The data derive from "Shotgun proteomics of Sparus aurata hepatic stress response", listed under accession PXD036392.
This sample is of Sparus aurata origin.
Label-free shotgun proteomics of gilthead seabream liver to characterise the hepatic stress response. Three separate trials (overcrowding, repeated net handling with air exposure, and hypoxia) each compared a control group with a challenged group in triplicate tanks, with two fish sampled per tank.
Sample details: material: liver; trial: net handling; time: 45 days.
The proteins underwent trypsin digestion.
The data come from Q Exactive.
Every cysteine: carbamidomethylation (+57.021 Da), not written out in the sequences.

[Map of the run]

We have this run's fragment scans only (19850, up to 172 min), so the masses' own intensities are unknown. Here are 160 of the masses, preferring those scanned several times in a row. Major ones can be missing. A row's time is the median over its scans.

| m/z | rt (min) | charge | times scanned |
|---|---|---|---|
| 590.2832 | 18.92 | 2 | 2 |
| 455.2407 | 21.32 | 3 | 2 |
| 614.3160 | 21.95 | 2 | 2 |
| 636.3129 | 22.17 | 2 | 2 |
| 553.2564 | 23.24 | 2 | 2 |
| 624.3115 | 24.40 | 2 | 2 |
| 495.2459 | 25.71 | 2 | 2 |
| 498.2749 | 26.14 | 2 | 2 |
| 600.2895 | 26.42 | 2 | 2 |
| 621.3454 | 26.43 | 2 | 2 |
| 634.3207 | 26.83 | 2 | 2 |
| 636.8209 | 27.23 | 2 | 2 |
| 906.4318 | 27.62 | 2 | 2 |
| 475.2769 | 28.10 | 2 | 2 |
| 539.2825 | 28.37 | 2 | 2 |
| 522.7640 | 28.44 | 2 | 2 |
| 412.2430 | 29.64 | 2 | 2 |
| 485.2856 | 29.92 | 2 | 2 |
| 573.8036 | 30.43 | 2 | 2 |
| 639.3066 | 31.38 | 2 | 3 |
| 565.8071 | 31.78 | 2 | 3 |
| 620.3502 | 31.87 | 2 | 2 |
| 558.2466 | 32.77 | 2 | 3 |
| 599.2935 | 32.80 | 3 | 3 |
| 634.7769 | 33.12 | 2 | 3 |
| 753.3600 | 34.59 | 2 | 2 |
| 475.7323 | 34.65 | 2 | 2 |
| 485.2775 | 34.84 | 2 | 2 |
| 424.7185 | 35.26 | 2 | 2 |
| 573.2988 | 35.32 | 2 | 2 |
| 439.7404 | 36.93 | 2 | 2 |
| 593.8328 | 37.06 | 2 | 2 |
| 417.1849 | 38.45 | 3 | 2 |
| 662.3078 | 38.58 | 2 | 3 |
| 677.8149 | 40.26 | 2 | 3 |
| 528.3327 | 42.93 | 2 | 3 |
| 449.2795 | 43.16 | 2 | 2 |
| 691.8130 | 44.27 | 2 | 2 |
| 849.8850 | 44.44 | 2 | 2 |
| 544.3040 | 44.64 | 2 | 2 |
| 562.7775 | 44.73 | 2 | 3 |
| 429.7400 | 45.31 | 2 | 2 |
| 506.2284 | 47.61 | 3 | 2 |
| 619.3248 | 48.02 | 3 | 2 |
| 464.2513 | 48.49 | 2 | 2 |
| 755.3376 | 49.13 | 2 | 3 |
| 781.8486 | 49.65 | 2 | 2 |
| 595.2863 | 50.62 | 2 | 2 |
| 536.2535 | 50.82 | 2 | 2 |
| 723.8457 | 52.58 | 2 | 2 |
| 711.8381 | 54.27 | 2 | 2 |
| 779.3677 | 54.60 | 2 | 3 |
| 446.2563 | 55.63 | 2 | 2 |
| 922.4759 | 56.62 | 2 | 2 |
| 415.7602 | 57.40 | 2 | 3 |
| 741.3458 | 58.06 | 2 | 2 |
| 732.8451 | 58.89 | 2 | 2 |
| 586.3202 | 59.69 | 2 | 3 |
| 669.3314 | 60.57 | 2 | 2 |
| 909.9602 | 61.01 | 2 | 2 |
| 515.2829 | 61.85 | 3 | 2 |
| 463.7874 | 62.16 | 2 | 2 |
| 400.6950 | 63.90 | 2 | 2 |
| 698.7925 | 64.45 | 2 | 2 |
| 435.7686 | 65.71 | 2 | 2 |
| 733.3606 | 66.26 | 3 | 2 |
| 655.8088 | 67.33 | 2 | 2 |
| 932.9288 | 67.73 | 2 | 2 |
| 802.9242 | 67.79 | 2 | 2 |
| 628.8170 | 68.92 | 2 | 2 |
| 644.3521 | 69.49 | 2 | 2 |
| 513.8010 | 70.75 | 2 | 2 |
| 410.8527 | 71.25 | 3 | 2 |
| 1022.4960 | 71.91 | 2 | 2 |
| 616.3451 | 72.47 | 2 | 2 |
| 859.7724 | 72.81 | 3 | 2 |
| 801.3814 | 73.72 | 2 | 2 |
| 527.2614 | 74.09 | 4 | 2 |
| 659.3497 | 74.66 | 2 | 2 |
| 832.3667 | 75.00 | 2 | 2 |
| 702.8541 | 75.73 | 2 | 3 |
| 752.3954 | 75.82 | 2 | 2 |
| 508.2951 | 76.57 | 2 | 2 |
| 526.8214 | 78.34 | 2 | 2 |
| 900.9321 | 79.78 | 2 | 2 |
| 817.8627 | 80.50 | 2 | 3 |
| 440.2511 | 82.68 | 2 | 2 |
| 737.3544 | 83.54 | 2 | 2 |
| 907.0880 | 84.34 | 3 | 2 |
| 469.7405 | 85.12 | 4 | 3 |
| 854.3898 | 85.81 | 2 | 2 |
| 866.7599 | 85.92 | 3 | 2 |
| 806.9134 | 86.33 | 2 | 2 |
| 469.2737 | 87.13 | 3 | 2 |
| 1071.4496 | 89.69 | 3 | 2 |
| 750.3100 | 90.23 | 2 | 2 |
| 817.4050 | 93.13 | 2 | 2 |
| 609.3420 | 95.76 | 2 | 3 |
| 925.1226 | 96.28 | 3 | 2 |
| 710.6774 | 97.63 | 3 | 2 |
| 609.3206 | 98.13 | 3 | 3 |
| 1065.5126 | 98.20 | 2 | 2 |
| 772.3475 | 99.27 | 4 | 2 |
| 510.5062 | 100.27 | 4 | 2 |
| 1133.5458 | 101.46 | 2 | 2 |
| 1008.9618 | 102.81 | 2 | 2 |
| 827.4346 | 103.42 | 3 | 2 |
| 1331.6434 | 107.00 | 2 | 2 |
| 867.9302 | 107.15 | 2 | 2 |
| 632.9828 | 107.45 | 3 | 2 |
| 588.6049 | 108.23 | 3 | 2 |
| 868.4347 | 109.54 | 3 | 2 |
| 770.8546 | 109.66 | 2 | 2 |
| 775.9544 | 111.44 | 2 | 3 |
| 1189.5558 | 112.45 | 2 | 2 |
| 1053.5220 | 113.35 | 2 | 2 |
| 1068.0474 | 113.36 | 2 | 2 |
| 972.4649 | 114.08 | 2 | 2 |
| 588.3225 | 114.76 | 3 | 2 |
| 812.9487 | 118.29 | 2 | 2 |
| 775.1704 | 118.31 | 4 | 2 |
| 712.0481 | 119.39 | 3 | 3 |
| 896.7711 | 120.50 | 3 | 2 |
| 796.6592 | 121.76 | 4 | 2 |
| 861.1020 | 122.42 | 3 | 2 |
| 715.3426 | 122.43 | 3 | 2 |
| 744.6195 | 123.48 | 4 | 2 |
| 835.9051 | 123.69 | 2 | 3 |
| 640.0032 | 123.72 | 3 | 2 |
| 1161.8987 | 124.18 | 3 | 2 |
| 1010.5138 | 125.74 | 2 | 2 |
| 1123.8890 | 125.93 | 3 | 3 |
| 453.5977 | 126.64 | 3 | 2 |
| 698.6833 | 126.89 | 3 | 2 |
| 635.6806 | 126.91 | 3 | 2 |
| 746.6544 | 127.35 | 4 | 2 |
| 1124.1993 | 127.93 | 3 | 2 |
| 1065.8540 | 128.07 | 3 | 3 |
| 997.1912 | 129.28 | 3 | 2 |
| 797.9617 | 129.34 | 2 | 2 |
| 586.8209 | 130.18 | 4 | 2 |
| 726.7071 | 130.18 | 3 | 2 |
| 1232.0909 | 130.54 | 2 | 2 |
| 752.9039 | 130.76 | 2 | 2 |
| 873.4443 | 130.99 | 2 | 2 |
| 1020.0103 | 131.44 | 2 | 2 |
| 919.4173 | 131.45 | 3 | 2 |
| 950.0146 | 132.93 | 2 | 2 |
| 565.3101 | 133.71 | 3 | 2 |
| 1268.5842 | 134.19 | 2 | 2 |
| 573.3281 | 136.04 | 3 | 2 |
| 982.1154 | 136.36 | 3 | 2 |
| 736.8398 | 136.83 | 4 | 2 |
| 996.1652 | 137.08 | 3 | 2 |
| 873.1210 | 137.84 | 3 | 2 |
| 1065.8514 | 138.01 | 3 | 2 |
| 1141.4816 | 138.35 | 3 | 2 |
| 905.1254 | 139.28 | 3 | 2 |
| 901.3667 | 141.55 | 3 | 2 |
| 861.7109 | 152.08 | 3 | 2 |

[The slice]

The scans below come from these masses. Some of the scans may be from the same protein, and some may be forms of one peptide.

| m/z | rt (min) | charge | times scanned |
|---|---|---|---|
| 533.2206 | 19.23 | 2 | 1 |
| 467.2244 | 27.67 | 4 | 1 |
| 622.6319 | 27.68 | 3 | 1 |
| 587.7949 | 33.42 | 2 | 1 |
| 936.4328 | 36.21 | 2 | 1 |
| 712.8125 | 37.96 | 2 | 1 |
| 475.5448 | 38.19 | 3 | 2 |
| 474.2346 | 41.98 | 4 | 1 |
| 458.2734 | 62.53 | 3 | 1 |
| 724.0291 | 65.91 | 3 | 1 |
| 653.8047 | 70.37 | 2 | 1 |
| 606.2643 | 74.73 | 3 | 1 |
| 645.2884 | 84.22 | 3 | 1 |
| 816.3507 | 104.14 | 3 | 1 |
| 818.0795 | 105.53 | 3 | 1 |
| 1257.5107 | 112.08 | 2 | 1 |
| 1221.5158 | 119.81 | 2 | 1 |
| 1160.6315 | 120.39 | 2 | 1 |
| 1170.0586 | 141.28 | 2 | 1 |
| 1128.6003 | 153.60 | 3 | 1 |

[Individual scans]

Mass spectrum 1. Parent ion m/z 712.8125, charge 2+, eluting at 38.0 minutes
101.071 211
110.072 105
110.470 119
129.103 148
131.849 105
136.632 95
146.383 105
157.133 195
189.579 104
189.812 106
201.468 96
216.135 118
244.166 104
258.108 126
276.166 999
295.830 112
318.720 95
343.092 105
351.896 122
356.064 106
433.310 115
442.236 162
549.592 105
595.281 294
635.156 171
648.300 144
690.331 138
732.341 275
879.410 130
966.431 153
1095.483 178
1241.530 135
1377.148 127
Fragment annotation: y2 +TR at 276.166, y5 +FGD at 595.281, y6 +H at 732.341, y7 +F at 879.410, y9 +ES at 1095.483, immonium Q at 101.071, immonium H at 110.072
Peptide matches:
  NSQESFHFGDTR 0.99
From: a variant or close relative of Soluble scavenger receptor cysteine-rich domain-containing protein SSC5D (LOC115573554, A0A671VY82)

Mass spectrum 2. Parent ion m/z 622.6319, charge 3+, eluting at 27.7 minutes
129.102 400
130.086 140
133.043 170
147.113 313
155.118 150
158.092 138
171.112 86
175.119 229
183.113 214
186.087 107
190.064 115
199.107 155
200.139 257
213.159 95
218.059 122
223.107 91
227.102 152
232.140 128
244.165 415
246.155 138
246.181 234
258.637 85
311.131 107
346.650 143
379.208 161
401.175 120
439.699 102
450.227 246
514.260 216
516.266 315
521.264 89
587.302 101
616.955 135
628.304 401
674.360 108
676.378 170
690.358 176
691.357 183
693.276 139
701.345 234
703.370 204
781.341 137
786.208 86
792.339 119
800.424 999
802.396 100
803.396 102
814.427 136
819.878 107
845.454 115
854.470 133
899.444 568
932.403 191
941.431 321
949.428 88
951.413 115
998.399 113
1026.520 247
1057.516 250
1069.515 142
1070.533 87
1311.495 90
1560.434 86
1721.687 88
Fragment annotation: y1 +R at 175.119, y2 +G at 232.140, y3 +F at 379.208, y4 +H at 516.266, y4++ at 258.637, y5 +A at 587.302, y6 +N at 701.345, y7 +T at 802.396, y8 +P at 899.444, y8++ at 450.227, y10 +SA at 1057.516, y16++ at 819.878, y1-NH3 at 158.092, b6-H2O++ at 311.131, b7-NH3 at 693.276, b7-H2O++ at 346.650, b8-NH3 at 792.339, b9-H2O++ at 439.699, b10-H2O at 949.428, a2 at 200.139, parent-NH3+++ at 616.955, immonium C(cam) at 133.043, y7 isotope at 803.396
Peptide matches:
  QVGCGHAVSAPTNAHFGR 0.99
From: a variant or close relative of Soluble scavenger receptor cysteine-rich domain-containing protein SSC5D (LOC115573554, A0A671VY82)

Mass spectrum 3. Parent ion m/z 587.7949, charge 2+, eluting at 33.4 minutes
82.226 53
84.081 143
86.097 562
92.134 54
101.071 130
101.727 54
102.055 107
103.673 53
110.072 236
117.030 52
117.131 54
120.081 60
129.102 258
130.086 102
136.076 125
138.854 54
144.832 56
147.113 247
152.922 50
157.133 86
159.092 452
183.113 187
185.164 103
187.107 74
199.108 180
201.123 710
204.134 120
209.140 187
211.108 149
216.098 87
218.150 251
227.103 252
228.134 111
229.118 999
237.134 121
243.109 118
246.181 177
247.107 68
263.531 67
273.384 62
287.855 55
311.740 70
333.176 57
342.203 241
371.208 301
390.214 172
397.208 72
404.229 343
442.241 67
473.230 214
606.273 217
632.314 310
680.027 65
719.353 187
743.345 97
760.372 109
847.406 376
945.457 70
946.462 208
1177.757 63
Fragment annotation: y1 +K at 147.113, y2 +G at 204.134, y3 +W at 390.214, y6 +GGQ at 632.314, y7 +Q at 760.372, y8 +S at 847.406, b2 +VE at 229.118, y1-H2O at 129.102, y1-NH3 at 130.086, y2-NH3 at 187.107, y7-NH3 at 743.345, b2-H2O at 211.108, b4-H2O at 397.208, a2 at 201.123, internal-SQ at 216.098, internal-QGG at 243.109, immonium K-NH3 at 84.081, immonium Q at 101.071, immonium E at 102.055, immonium W at 159.092
Peptide matches:
  VEVSQGGQWGK 0.99
From: Soluble scavenger receptor cysteine-rich domain-containing protein SSC5D (LOC115573554, A0A671VY82)

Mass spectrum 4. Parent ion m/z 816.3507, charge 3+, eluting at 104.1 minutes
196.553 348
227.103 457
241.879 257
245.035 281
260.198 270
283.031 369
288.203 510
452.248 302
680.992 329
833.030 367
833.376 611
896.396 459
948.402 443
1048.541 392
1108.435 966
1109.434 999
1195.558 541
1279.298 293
Fragment annotation: y2 +LR at 288.203, y6 at 833.376, y7 +D at 948.402, y8 +C at 1108.435, b8 at 896.396, y8 isotope at 1109.434
Peptide matches:
  VEVMHDGQWGTVCDDEWDLR 0.90
From: Soluble scavenger receptor cysteine-rich domain-containing protein SSC5D (LOC115573554, A0A671VY82)

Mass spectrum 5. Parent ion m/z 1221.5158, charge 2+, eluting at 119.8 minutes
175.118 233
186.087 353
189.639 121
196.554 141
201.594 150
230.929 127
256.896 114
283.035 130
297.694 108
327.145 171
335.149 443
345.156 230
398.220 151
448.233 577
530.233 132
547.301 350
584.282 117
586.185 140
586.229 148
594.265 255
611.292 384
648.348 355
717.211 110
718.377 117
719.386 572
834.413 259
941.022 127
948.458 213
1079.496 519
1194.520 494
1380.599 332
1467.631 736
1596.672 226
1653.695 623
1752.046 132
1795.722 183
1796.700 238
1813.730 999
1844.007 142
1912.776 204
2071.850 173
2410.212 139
Fragment annotation: y1 +R at 175.118, y2 +C at 335.149, y3 +L at 448.233, y4 +V at 547.301, y5 +T at 648.348, y6 +A at 719.386, y7 +D at 834.413, y8 +N at 948.458, y9 +M at 1079.496, y10 +D at 1194.520, y11 +W at 1380.599, y12 +S at 1467.631, y13 +E at 1596.672, y14 +G at 1653.695, y15 +C at 1813.730, b2 +GQ at 186.087, b5 +WGT at 530.233, y15-H2O at 1795.722, y15-NH3 at 1796.700, b6-H2O at 611.292, internal-WGT-H2O at 327.145, internal-WGT at 345.156
Peptide matches:
  GQWGTVCGESWDMNDATVLCR 0.99
From: Soluble scavenger receptor cysteine-rich domain-containing protein SSC5D (LOC115573554, A0A671VY82)

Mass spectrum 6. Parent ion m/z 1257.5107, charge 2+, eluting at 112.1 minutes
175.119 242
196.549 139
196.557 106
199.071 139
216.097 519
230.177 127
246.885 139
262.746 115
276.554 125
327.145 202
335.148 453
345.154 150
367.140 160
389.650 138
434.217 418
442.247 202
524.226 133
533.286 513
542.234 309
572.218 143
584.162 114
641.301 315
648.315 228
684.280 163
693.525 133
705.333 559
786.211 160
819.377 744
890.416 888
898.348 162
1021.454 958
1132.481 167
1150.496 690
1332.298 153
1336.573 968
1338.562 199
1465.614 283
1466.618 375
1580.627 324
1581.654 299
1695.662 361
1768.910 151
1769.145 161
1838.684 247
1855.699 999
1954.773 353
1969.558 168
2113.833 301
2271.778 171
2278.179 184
Fragment annotation: y1 +R at 175.119, y2 +C at 335.148, y3 +V at 434.217, y4 +V at 533.286, y5 +D at 648.315, y6 +G at 705.333, y7 +N at 819.377, y8 +A at 890.416, y9 +M at 1021.454, y10 +E at 1150.496, y11 +W at 1336.573, y12 +E at 1465.614, y15 +CDD at 1855.699, y16 +V at 1954.773, b2 +SQ at 216.097, y10-H2O at 1132.481, y15-NH3 at 1838.684, b2-NH3 at 199.071, b5-H2O at 542.234, b6-H2O at 641.301, internal-WGT-H2O at 327.145, internal-WGT at 345.154, y12 isotope at 1466.618
Peptide matches:
  SQWGTVCDDEWEMANGDVVCR 0.99
From: Soluble scavenger receptor cysteine-rich domain-containing protein SSC5D (LOC115573554, A0A671VY82)

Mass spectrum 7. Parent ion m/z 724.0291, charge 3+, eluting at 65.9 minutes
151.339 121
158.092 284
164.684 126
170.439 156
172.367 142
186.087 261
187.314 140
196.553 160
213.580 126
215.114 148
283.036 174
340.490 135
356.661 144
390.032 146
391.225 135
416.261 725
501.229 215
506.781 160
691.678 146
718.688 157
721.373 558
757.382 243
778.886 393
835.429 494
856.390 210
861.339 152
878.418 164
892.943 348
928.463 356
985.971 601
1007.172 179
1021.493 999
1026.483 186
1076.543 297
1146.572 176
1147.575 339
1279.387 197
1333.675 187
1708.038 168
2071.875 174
Fragment annotation: y4 at 416.261, y7 +PED at 757.382, y9++ +RV at 506.781, y13++ at 721.373, y14++ +D at 778.886, y15++ +L at 835.429, y16++ +D at 892.943, y17++ +A at 928.463, y18++ +D at 985.971, y19++ +A at 1021.493, b5 at 501.229, y1-NH3 at 158.092, y2-NH3 at 215.114, b7-NH3++ at 356.661
Peptide matches:
  KADADLDNSVERVPEDLAGR 0.99
From: Soluble scavenger receptor cysteine-rich domain-containing protein SSC5D (LOC115573554, A0A671VY82)

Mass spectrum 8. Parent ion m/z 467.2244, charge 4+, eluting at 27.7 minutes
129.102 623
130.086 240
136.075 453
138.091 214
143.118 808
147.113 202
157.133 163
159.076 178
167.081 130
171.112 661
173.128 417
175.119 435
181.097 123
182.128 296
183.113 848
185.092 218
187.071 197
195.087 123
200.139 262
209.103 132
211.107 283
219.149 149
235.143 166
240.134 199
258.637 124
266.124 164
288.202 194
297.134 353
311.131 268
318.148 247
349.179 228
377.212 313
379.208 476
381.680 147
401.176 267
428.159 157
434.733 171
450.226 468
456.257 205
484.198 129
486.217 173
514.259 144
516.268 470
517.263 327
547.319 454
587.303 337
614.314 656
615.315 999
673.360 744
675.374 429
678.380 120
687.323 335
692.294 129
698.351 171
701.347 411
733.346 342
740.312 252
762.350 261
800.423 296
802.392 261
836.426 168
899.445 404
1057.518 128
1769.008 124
Same neutral mass as scan 2, in a different charge state and at about the same time. The peaks in common include scan 2's y4, y4++, y5, y6, y7, y8, y8++ and y10.
Fragment annotation: y1 +R at 175.119, y3 +FG at 379.208, y4 +H at 516.268, y4++ at 258.637, y5 +A at 587.303, y6 +N at 701.347, y7 +T at 802.392, y8 +P at 899.445, y8++ at 450.226, y10 +SA at 1057.518, y12++ +AV at 614.314, b2-NH3 at 211.107, b4-NH3 at 428.159, b5-H2O at 484.198, b6-H2O++ at 311.131, b7-H2O at 692.294, a2 at 200.139, internal-GHA at 266.124
Peptide matches:
  QVGCGHAVSAPTNAHFGR 0.99
From: a variant or close relative of Soluble scavenger receptor cysteine-rich domain-containing protein SSC5D (LOC115573554, A0A671VY82)

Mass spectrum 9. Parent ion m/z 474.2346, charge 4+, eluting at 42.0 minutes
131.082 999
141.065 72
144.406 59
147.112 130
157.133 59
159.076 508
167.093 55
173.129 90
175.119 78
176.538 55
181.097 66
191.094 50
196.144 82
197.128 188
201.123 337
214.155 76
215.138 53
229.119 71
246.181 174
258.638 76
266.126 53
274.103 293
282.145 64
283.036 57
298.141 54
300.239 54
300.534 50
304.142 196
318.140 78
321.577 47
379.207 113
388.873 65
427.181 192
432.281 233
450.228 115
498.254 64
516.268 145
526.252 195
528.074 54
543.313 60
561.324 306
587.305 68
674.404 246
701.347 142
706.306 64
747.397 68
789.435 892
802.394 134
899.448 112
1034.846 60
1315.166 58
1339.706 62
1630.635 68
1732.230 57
Fragment annotation: y1 +R at 175.119, y3 +FG at 379.207, y4 +H at 516.268, y4++ at 258.638, y5 +A at 587.305, y6 +N at 701.347, y7 +T at 802.394, y8 +P at 899.448, y8++ at 450.228, y4-H2O at 498.254, b3-NH3 at 282.145, b6-H2O++ at 318.140, b7-H2O at 706.306, a2 at 214.155
Peptide matches:
  QLGCGHAISAPTNAHFGR 0.90
From: Soluble scavenger receptor cysteine-rich domain-containing protein SSC5D (LOC115573554, A0A671VY82)

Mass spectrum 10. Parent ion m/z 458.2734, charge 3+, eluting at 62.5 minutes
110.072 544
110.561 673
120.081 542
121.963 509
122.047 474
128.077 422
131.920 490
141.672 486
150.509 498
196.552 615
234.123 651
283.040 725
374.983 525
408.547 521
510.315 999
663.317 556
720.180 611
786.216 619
Fragment annotation: y4 at 510.315, immonium H at 110.072
Peptide matches:
  LHALVESLVVHR 0.60
From: Sorting nexin-1 (SNX1, A0A671VPE9), if the peptide is right

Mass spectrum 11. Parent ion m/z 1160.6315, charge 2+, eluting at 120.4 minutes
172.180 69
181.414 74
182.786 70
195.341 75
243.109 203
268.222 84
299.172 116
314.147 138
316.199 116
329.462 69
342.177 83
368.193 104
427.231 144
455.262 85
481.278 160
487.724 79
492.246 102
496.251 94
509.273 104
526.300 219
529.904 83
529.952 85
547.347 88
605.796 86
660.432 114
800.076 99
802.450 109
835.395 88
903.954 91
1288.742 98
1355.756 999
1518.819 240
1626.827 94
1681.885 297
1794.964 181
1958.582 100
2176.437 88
Fragment annotation: y5 at 547.347, y6 +L at 660.432, y13 at 1355.756, y14 +Y at 1518.819, y15 +Y at 1681.885, y16 +I at 1794.964, b3 +LAN at 299.172, b4 +Q at 427.231, b5 +V at 526.300, b7 +IY at 802.450, b5-NH3 at 509.273, internal-NQ at 243.109, internal-ANQ at 314.147, internal-NQV at 342.177, internal-NQVI at 455.262, internal-PQGNV at 496.251
Peptide matches:
  LANQVIYYPQGNVAELSITVK 0.90
From: Soluble scavenger receptor cysteine-rich domain-containing protein SSC5D (LOC115573554, A0A671VY82)

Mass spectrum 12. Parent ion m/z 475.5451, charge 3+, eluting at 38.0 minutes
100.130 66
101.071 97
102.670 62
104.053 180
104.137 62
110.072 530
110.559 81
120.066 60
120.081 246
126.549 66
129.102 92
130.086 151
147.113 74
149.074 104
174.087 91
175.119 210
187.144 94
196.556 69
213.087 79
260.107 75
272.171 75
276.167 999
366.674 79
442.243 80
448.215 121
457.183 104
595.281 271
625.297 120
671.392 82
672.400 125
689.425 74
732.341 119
The same neutral mass as scan 1, in a different charge state and at about the same time. Shared peaks include scan 1's y2, y5 and y6.
Fragment annotation: y1 +R at 175.119, y2 +T at 276.167, y4 +GD at 448.215, y5 +F at 595.281, y6 +H at 732.341, y6++ at 366.674, a2 at 174.087, internal-HFGD at 457.183, immonium Q at 101.071, immonium H at 110.072, immonium F at 120.081
Peptide matches:
  NSQESFHFGDTR 0.90
From: a variant or close relative of Soluble scavenger receptor cysteine-rich domain-containing protein SSC5D (LOC115573554, A0A671VY82)

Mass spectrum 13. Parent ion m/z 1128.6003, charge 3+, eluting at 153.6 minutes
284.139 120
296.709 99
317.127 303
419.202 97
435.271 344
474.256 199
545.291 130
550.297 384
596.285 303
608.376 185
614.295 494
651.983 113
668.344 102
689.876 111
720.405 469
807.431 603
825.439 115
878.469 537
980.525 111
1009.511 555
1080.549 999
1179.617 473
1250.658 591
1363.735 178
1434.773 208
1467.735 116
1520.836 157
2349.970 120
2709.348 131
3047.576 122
Fragment annotation: y3 +FIR at 435.271, y4 +D at 550.297, y6 +GL at 720.405, y7 +S at 807.431, y8 +A at 878.469, y9 +M at 1009.511, y10 +A at 1080.549, y11 +V at 1179.617, y12 +A at 1250.658, y13 +L at 1363.735, y14 +A at 1434.773, b3 +GVC at 317.127, b6 +PSL at 614.295, b10 at 980.525, b6-H2O at 596.285, internal-PLGVQI at 608.376
Peptide matches:
  GVCPSLPLGVQILSSANQQALAVAMASGLDFIR 0.90
From: Zgc:162297 (zgc:162297, A0A671U2T2)

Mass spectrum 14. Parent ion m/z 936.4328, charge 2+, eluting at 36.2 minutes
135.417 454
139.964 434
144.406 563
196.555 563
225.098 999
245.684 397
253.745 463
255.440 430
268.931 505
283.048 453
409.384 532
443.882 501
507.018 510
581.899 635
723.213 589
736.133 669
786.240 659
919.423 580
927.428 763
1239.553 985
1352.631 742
Fragment annotation: y11 at 1239.553, y12 +L at 1352.631, b2 +HS at 225.098, y8-NH3 at 919.423, parent-H2O++ at 927.428
Peptide matches:
  HSSHALTSDMSIEETAR 0.60
From: Zgc:162297 (zgc:162297, A0A671U2T2), if the peptide is right

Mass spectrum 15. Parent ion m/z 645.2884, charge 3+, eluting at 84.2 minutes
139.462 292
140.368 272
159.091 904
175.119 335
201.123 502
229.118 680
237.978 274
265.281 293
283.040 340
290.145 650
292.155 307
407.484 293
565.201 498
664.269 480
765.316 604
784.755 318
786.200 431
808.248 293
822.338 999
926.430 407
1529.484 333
Fragment annotation: y1 +R at 175.119, y2 +D at 290.145, y4 +CD at 565.201, y5 +V at 664.269, y6 +T at 765.316, y7 +G at 822.338, b2 +VE at 229.118, b8 at 926.430, a2 at 201.123, immonium W at 159.091
Peptide matches:
  VELFHDGQWGTVCDDR 0.99
From: Soluble scavenger receptor cysteine-rich domain-containing protein SSC5D (LOC115573554, A0A671VY82)

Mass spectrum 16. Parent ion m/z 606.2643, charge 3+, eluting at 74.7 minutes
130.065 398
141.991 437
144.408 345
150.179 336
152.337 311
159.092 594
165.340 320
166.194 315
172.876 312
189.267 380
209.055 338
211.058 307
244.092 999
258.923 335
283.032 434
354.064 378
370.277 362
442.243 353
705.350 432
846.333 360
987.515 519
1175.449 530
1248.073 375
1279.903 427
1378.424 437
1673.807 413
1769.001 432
Fragment annotation: y7 at 846.333, y10 +DDV at 1175.449, b2 +DQ at 244.092, immonium W at 159.092
Peptide matches:
  DQVWLDDVECSGHEK 0.60
From: Soluble scavenger receptor cysteine-rich domain-containing protein SSC5D (LOC115573554, A0A671VY82), if the peptide is right

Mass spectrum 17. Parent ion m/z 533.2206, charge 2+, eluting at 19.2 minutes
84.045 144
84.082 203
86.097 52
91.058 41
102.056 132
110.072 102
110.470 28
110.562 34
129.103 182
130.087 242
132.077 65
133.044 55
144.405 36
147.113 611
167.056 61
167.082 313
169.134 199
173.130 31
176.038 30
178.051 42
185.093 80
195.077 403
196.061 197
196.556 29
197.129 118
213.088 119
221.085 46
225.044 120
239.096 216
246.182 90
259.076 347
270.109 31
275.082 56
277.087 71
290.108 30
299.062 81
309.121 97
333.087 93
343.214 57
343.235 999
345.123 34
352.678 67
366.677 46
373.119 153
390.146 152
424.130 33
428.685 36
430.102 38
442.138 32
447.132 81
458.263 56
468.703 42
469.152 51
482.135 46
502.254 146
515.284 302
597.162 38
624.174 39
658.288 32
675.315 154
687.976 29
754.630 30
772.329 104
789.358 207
Fragment annotation: y1 +K at 147.113, y2 +V at 246.182, y3 +P at 343.235, y4 +D at 458.263, y5 +G at 515.284, y6 +C at 675.315, y7 +N at 789.358, y8++ +M[+15.9949] at 468.703, b2 +EM[+15.9949] at 277.087, y1-H2O at 129.103, y1-NH3 at 130.087, y6-NH3 at 658.288, y7-NH3 at 772.329, b2-CH4SO at 213.088, b2-H2O at 259.076, b3-H2O at 373.119, a1 at 102.056, internal-PV-CO at 169.134, internal-PV at 197.129, internal-GDP at 270.109, internal-NC at 275.082, internal-CGD at 333.087, internal-NCGD at 447.132, immonium E-H2O at 84.045, immonium K-NH3 at 84.082, immonium C(cam) at 133.044
Peptide matches:
  EM[+15.9949]NCGDPVK 0.99
From: Soluble scavenger receptor cysteine-rich domain-containing protein SSC5D (LOC115573554, A0A671VY82)

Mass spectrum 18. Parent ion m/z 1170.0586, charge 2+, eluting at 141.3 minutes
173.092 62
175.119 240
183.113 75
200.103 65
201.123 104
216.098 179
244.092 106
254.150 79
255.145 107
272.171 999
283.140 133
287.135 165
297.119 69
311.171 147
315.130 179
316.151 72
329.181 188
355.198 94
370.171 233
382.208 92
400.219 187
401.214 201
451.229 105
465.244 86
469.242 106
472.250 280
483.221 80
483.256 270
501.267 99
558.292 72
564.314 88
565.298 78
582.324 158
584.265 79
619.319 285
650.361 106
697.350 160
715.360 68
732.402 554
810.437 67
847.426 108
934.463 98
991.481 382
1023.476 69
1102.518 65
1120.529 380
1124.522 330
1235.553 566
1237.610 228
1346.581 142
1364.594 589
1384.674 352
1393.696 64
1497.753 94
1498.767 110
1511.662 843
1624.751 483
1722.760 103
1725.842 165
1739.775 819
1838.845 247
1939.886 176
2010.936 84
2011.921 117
Fragment annotation: y1 +R at 175.119, y2 +P at 272.171, y3 +E at 401.214, y4 +A at 472.250, y5 +F at 619.319, y6 +L at 732.402, y7 +D at 847.426, y8 +S at 934.463, y9 +G at 991.481, y10 +E at 1120.529, y11 +D at 1235.553, y12 +E at 1364.594, y13 +F at 1511.662, y14 +L at 1624.751, y15 +D at 1739.775, y16 +V at 1838.845, y17 +T at 1939.886, y18 +A at 2010.936, b2 +LS at 201.123, b3 +Q at 329.181, b4 +A at 400.219, b5 +T at 501.267, b7 +VD at 715.360, y2-NH3 at 255.145, y10-H2O at 1102.518, y12-H2O at 1346.581, y15-NH3 at 1722.760, b2-H2O at 183.113, b3-H2O at 311.171, b4-H2O at 382.208, b5-H2O at 483.256, b6-H2O at 582.324, b7-H2O at 697.350, b8-H2O at 810.437, internal-AT at 173.092, internal-QA at 200.103, internal-SQ at 216.098, internal-SQA at 287.135, internal-TVD at 316.151
Peptide matches:
  LSQATVDLFEDEGSDLFAEPR 0.99
From: Sorting nexin-1 (SNX1, A0A671VPE9)
Apparently also in the isolation window: SVNEALNNLFITEEDYQALR, 2+, precursor 1170.08. Ions: y5 at 650.361, y8 at 1023.476, y9 at 1124.522, y10 at 1237.610, y11 at 1384.674, y12 at 1497.753, y14 at 1725.842

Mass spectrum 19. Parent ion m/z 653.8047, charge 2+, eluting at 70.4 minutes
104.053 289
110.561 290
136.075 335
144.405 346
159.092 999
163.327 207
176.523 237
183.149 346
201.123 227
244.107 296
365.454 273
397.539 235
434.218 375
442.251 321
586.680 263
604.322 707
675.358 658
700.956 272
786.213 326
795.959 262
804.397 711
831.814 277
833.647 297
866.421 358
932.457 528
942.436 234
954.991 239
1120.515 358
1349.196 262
Fragment annotation: y3 +VCR at 434.218, y5 +AV at 604.322, y6 +A at 675.358, y7 +E at 804.397, y8 +Q at 932.457, y10 +GM at 1120.515, b2 +WG at 244.107, immonium M at 104.053, immonium W at 159.092
Peptide matches:
  WGMQEAAVVCR 0.99
From: Soluble scavenger receptor cysteine-rich domain-containing protein SSC5D (LOC115573554, A0A671VY82)

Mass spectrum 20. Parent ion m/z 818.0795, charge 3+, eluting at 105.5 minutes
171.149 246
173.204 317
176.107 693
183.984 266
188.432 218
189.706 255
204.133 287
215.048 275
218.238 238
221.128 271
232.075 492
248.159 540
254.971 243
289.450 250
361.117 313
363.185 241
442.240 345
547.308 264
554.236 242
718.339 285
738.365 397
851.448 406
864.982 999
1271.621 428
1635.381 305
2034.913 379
Fragment annotation: y2 +TK at 248.159, y3 +D at 363.185, y5 +AL at 547.308, y16++ at 864.982, b2 +AC at 232.075, b3 +E at 361.117
Peptide matches:
  ACESFEPGSIQYRPIGIALDTK 0.90
From: Pyruvate kinase (PKM, A0A671VT28)

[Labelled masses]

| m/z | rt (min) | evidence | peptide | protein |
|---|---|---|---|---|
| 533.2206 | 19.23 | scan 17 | EM[+15.9949]NCGDPVK | Soluble scavenger receptor cysteine-rich domain-containing protein SSC5D (A0A671VY82) |
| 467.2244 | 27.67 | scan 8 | QVGCGHAVSAPTNAHFGR | a variant or close relative of Soluble scavenger receptor cysteine-rich domain-containing protein SSC5D (A0A671VY82) |
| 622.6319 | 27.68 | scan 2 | QVGCGHAVSAPTNAHFGR | a variant or close relative of Soluble scavenger receptor cysteine-rich domain-containing protein SSC5D (A0A671VY82) |
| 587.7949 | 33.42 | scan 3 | VEVSQGGQWGK | Soluble scavenger receptor cysteine-rich domain-containing protein SSC5D (A0A671VY82) |
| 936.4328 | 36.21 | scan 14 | HSSHALTSDMSIEETAR (uncertain) | Zgc:162297 (A0A671U2T2), if the peptide is right |
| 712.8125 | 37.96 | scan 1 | NSQESFHFGDTR | a variant or close relative of Soluble scavenger receptor cysteine-rich domain-containing protein SSC5D (A0A671VY82) |
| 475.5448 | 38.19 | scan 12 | NSQESFHFGDTR | a variant or close relative of Soluble scavenger receptor cysteine-rich domain-containing protein SSC5D (A0A671VY82) |
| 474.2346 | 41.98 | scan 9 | QLGCGHAISAPTNAHFGR | Soluble scavenger receptor cysteine-rich domain-containing protein SSC5D (A0A671VY82) |
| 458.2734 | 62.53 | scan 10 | LHALVESLVVHR (uncertain) | SNX1, if the peptide is right |
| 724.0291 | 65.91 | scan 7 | KADADLDNSVERVPEDLAGR | Soluble scavenger receptor cysteine-rich domain-containing protein SSC5D (A0A671VY82) |
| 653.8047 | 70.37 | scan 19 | WGMQEAAVVCR | Soluble scavenger receptor cysteine-rich domain-containing protein SSC5D (A0A671VY82) |
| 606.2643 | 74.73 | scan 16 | DQVWLDDVECSGHEK (uncertain) | Soluble scavenger receptor cysteine-rich domain-containing protein SSC5D (A0A671VY82), if the peptide is right |
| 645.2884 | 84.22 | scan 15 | VELFHDGQWGTVCDDR | Soluble scavenger receptor cysteine-rich domain-containing protein SSC5D (A0A671VY82) |
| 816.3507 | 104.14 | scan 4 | VEVMHDGQWGTVCDDEWDLR | Soluble scavenger receptor cysteine-rich domain-containing protein SSC5D (A0A671VY82) |
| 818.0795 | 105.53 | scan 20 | ACESFEPGSIQYRPIGIALDTK | PKM |
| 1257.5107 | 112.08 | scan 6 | SQWGTVCDDEWEMANGDVVCR | Soluble scavenger receptor cysteine-rich domain-containing protein SSC5D (A0A671VY82) |
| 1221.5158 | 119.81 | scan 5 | GQWGTVCGESWDMNDATVLCR | Soluble scavenger receptor cysteine-rich domain-containing protein SSC5D (A0A671VY82) |
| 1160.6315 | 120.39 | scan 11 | LANQVIYYPQGNVAELSITVK | Soluble scavenger receptor cysteine-rich domain-containing protein SSC5D (A0A671VY82) |
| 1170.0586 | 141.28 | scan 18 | LSQATVDLFEDEGSDLFAEPR | SNX1 |
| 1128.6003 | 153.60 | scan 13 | GVCPSLPLGVQILSSANQQALAVAMASGLDFIR | Zgc:162297 (A0A671U2T2) |

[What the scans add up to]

- Scans 1, 2, 3, 4, 5, 6, 7, 8, 9, 11, 12, 15, 17 and 19: 12 peptides of Soluble scavenger receptor cysteine-rich domain-containing protein SSC5D (LOC115573554, A0A671VY82) or of its close relatives. Scan 16 may belong here too.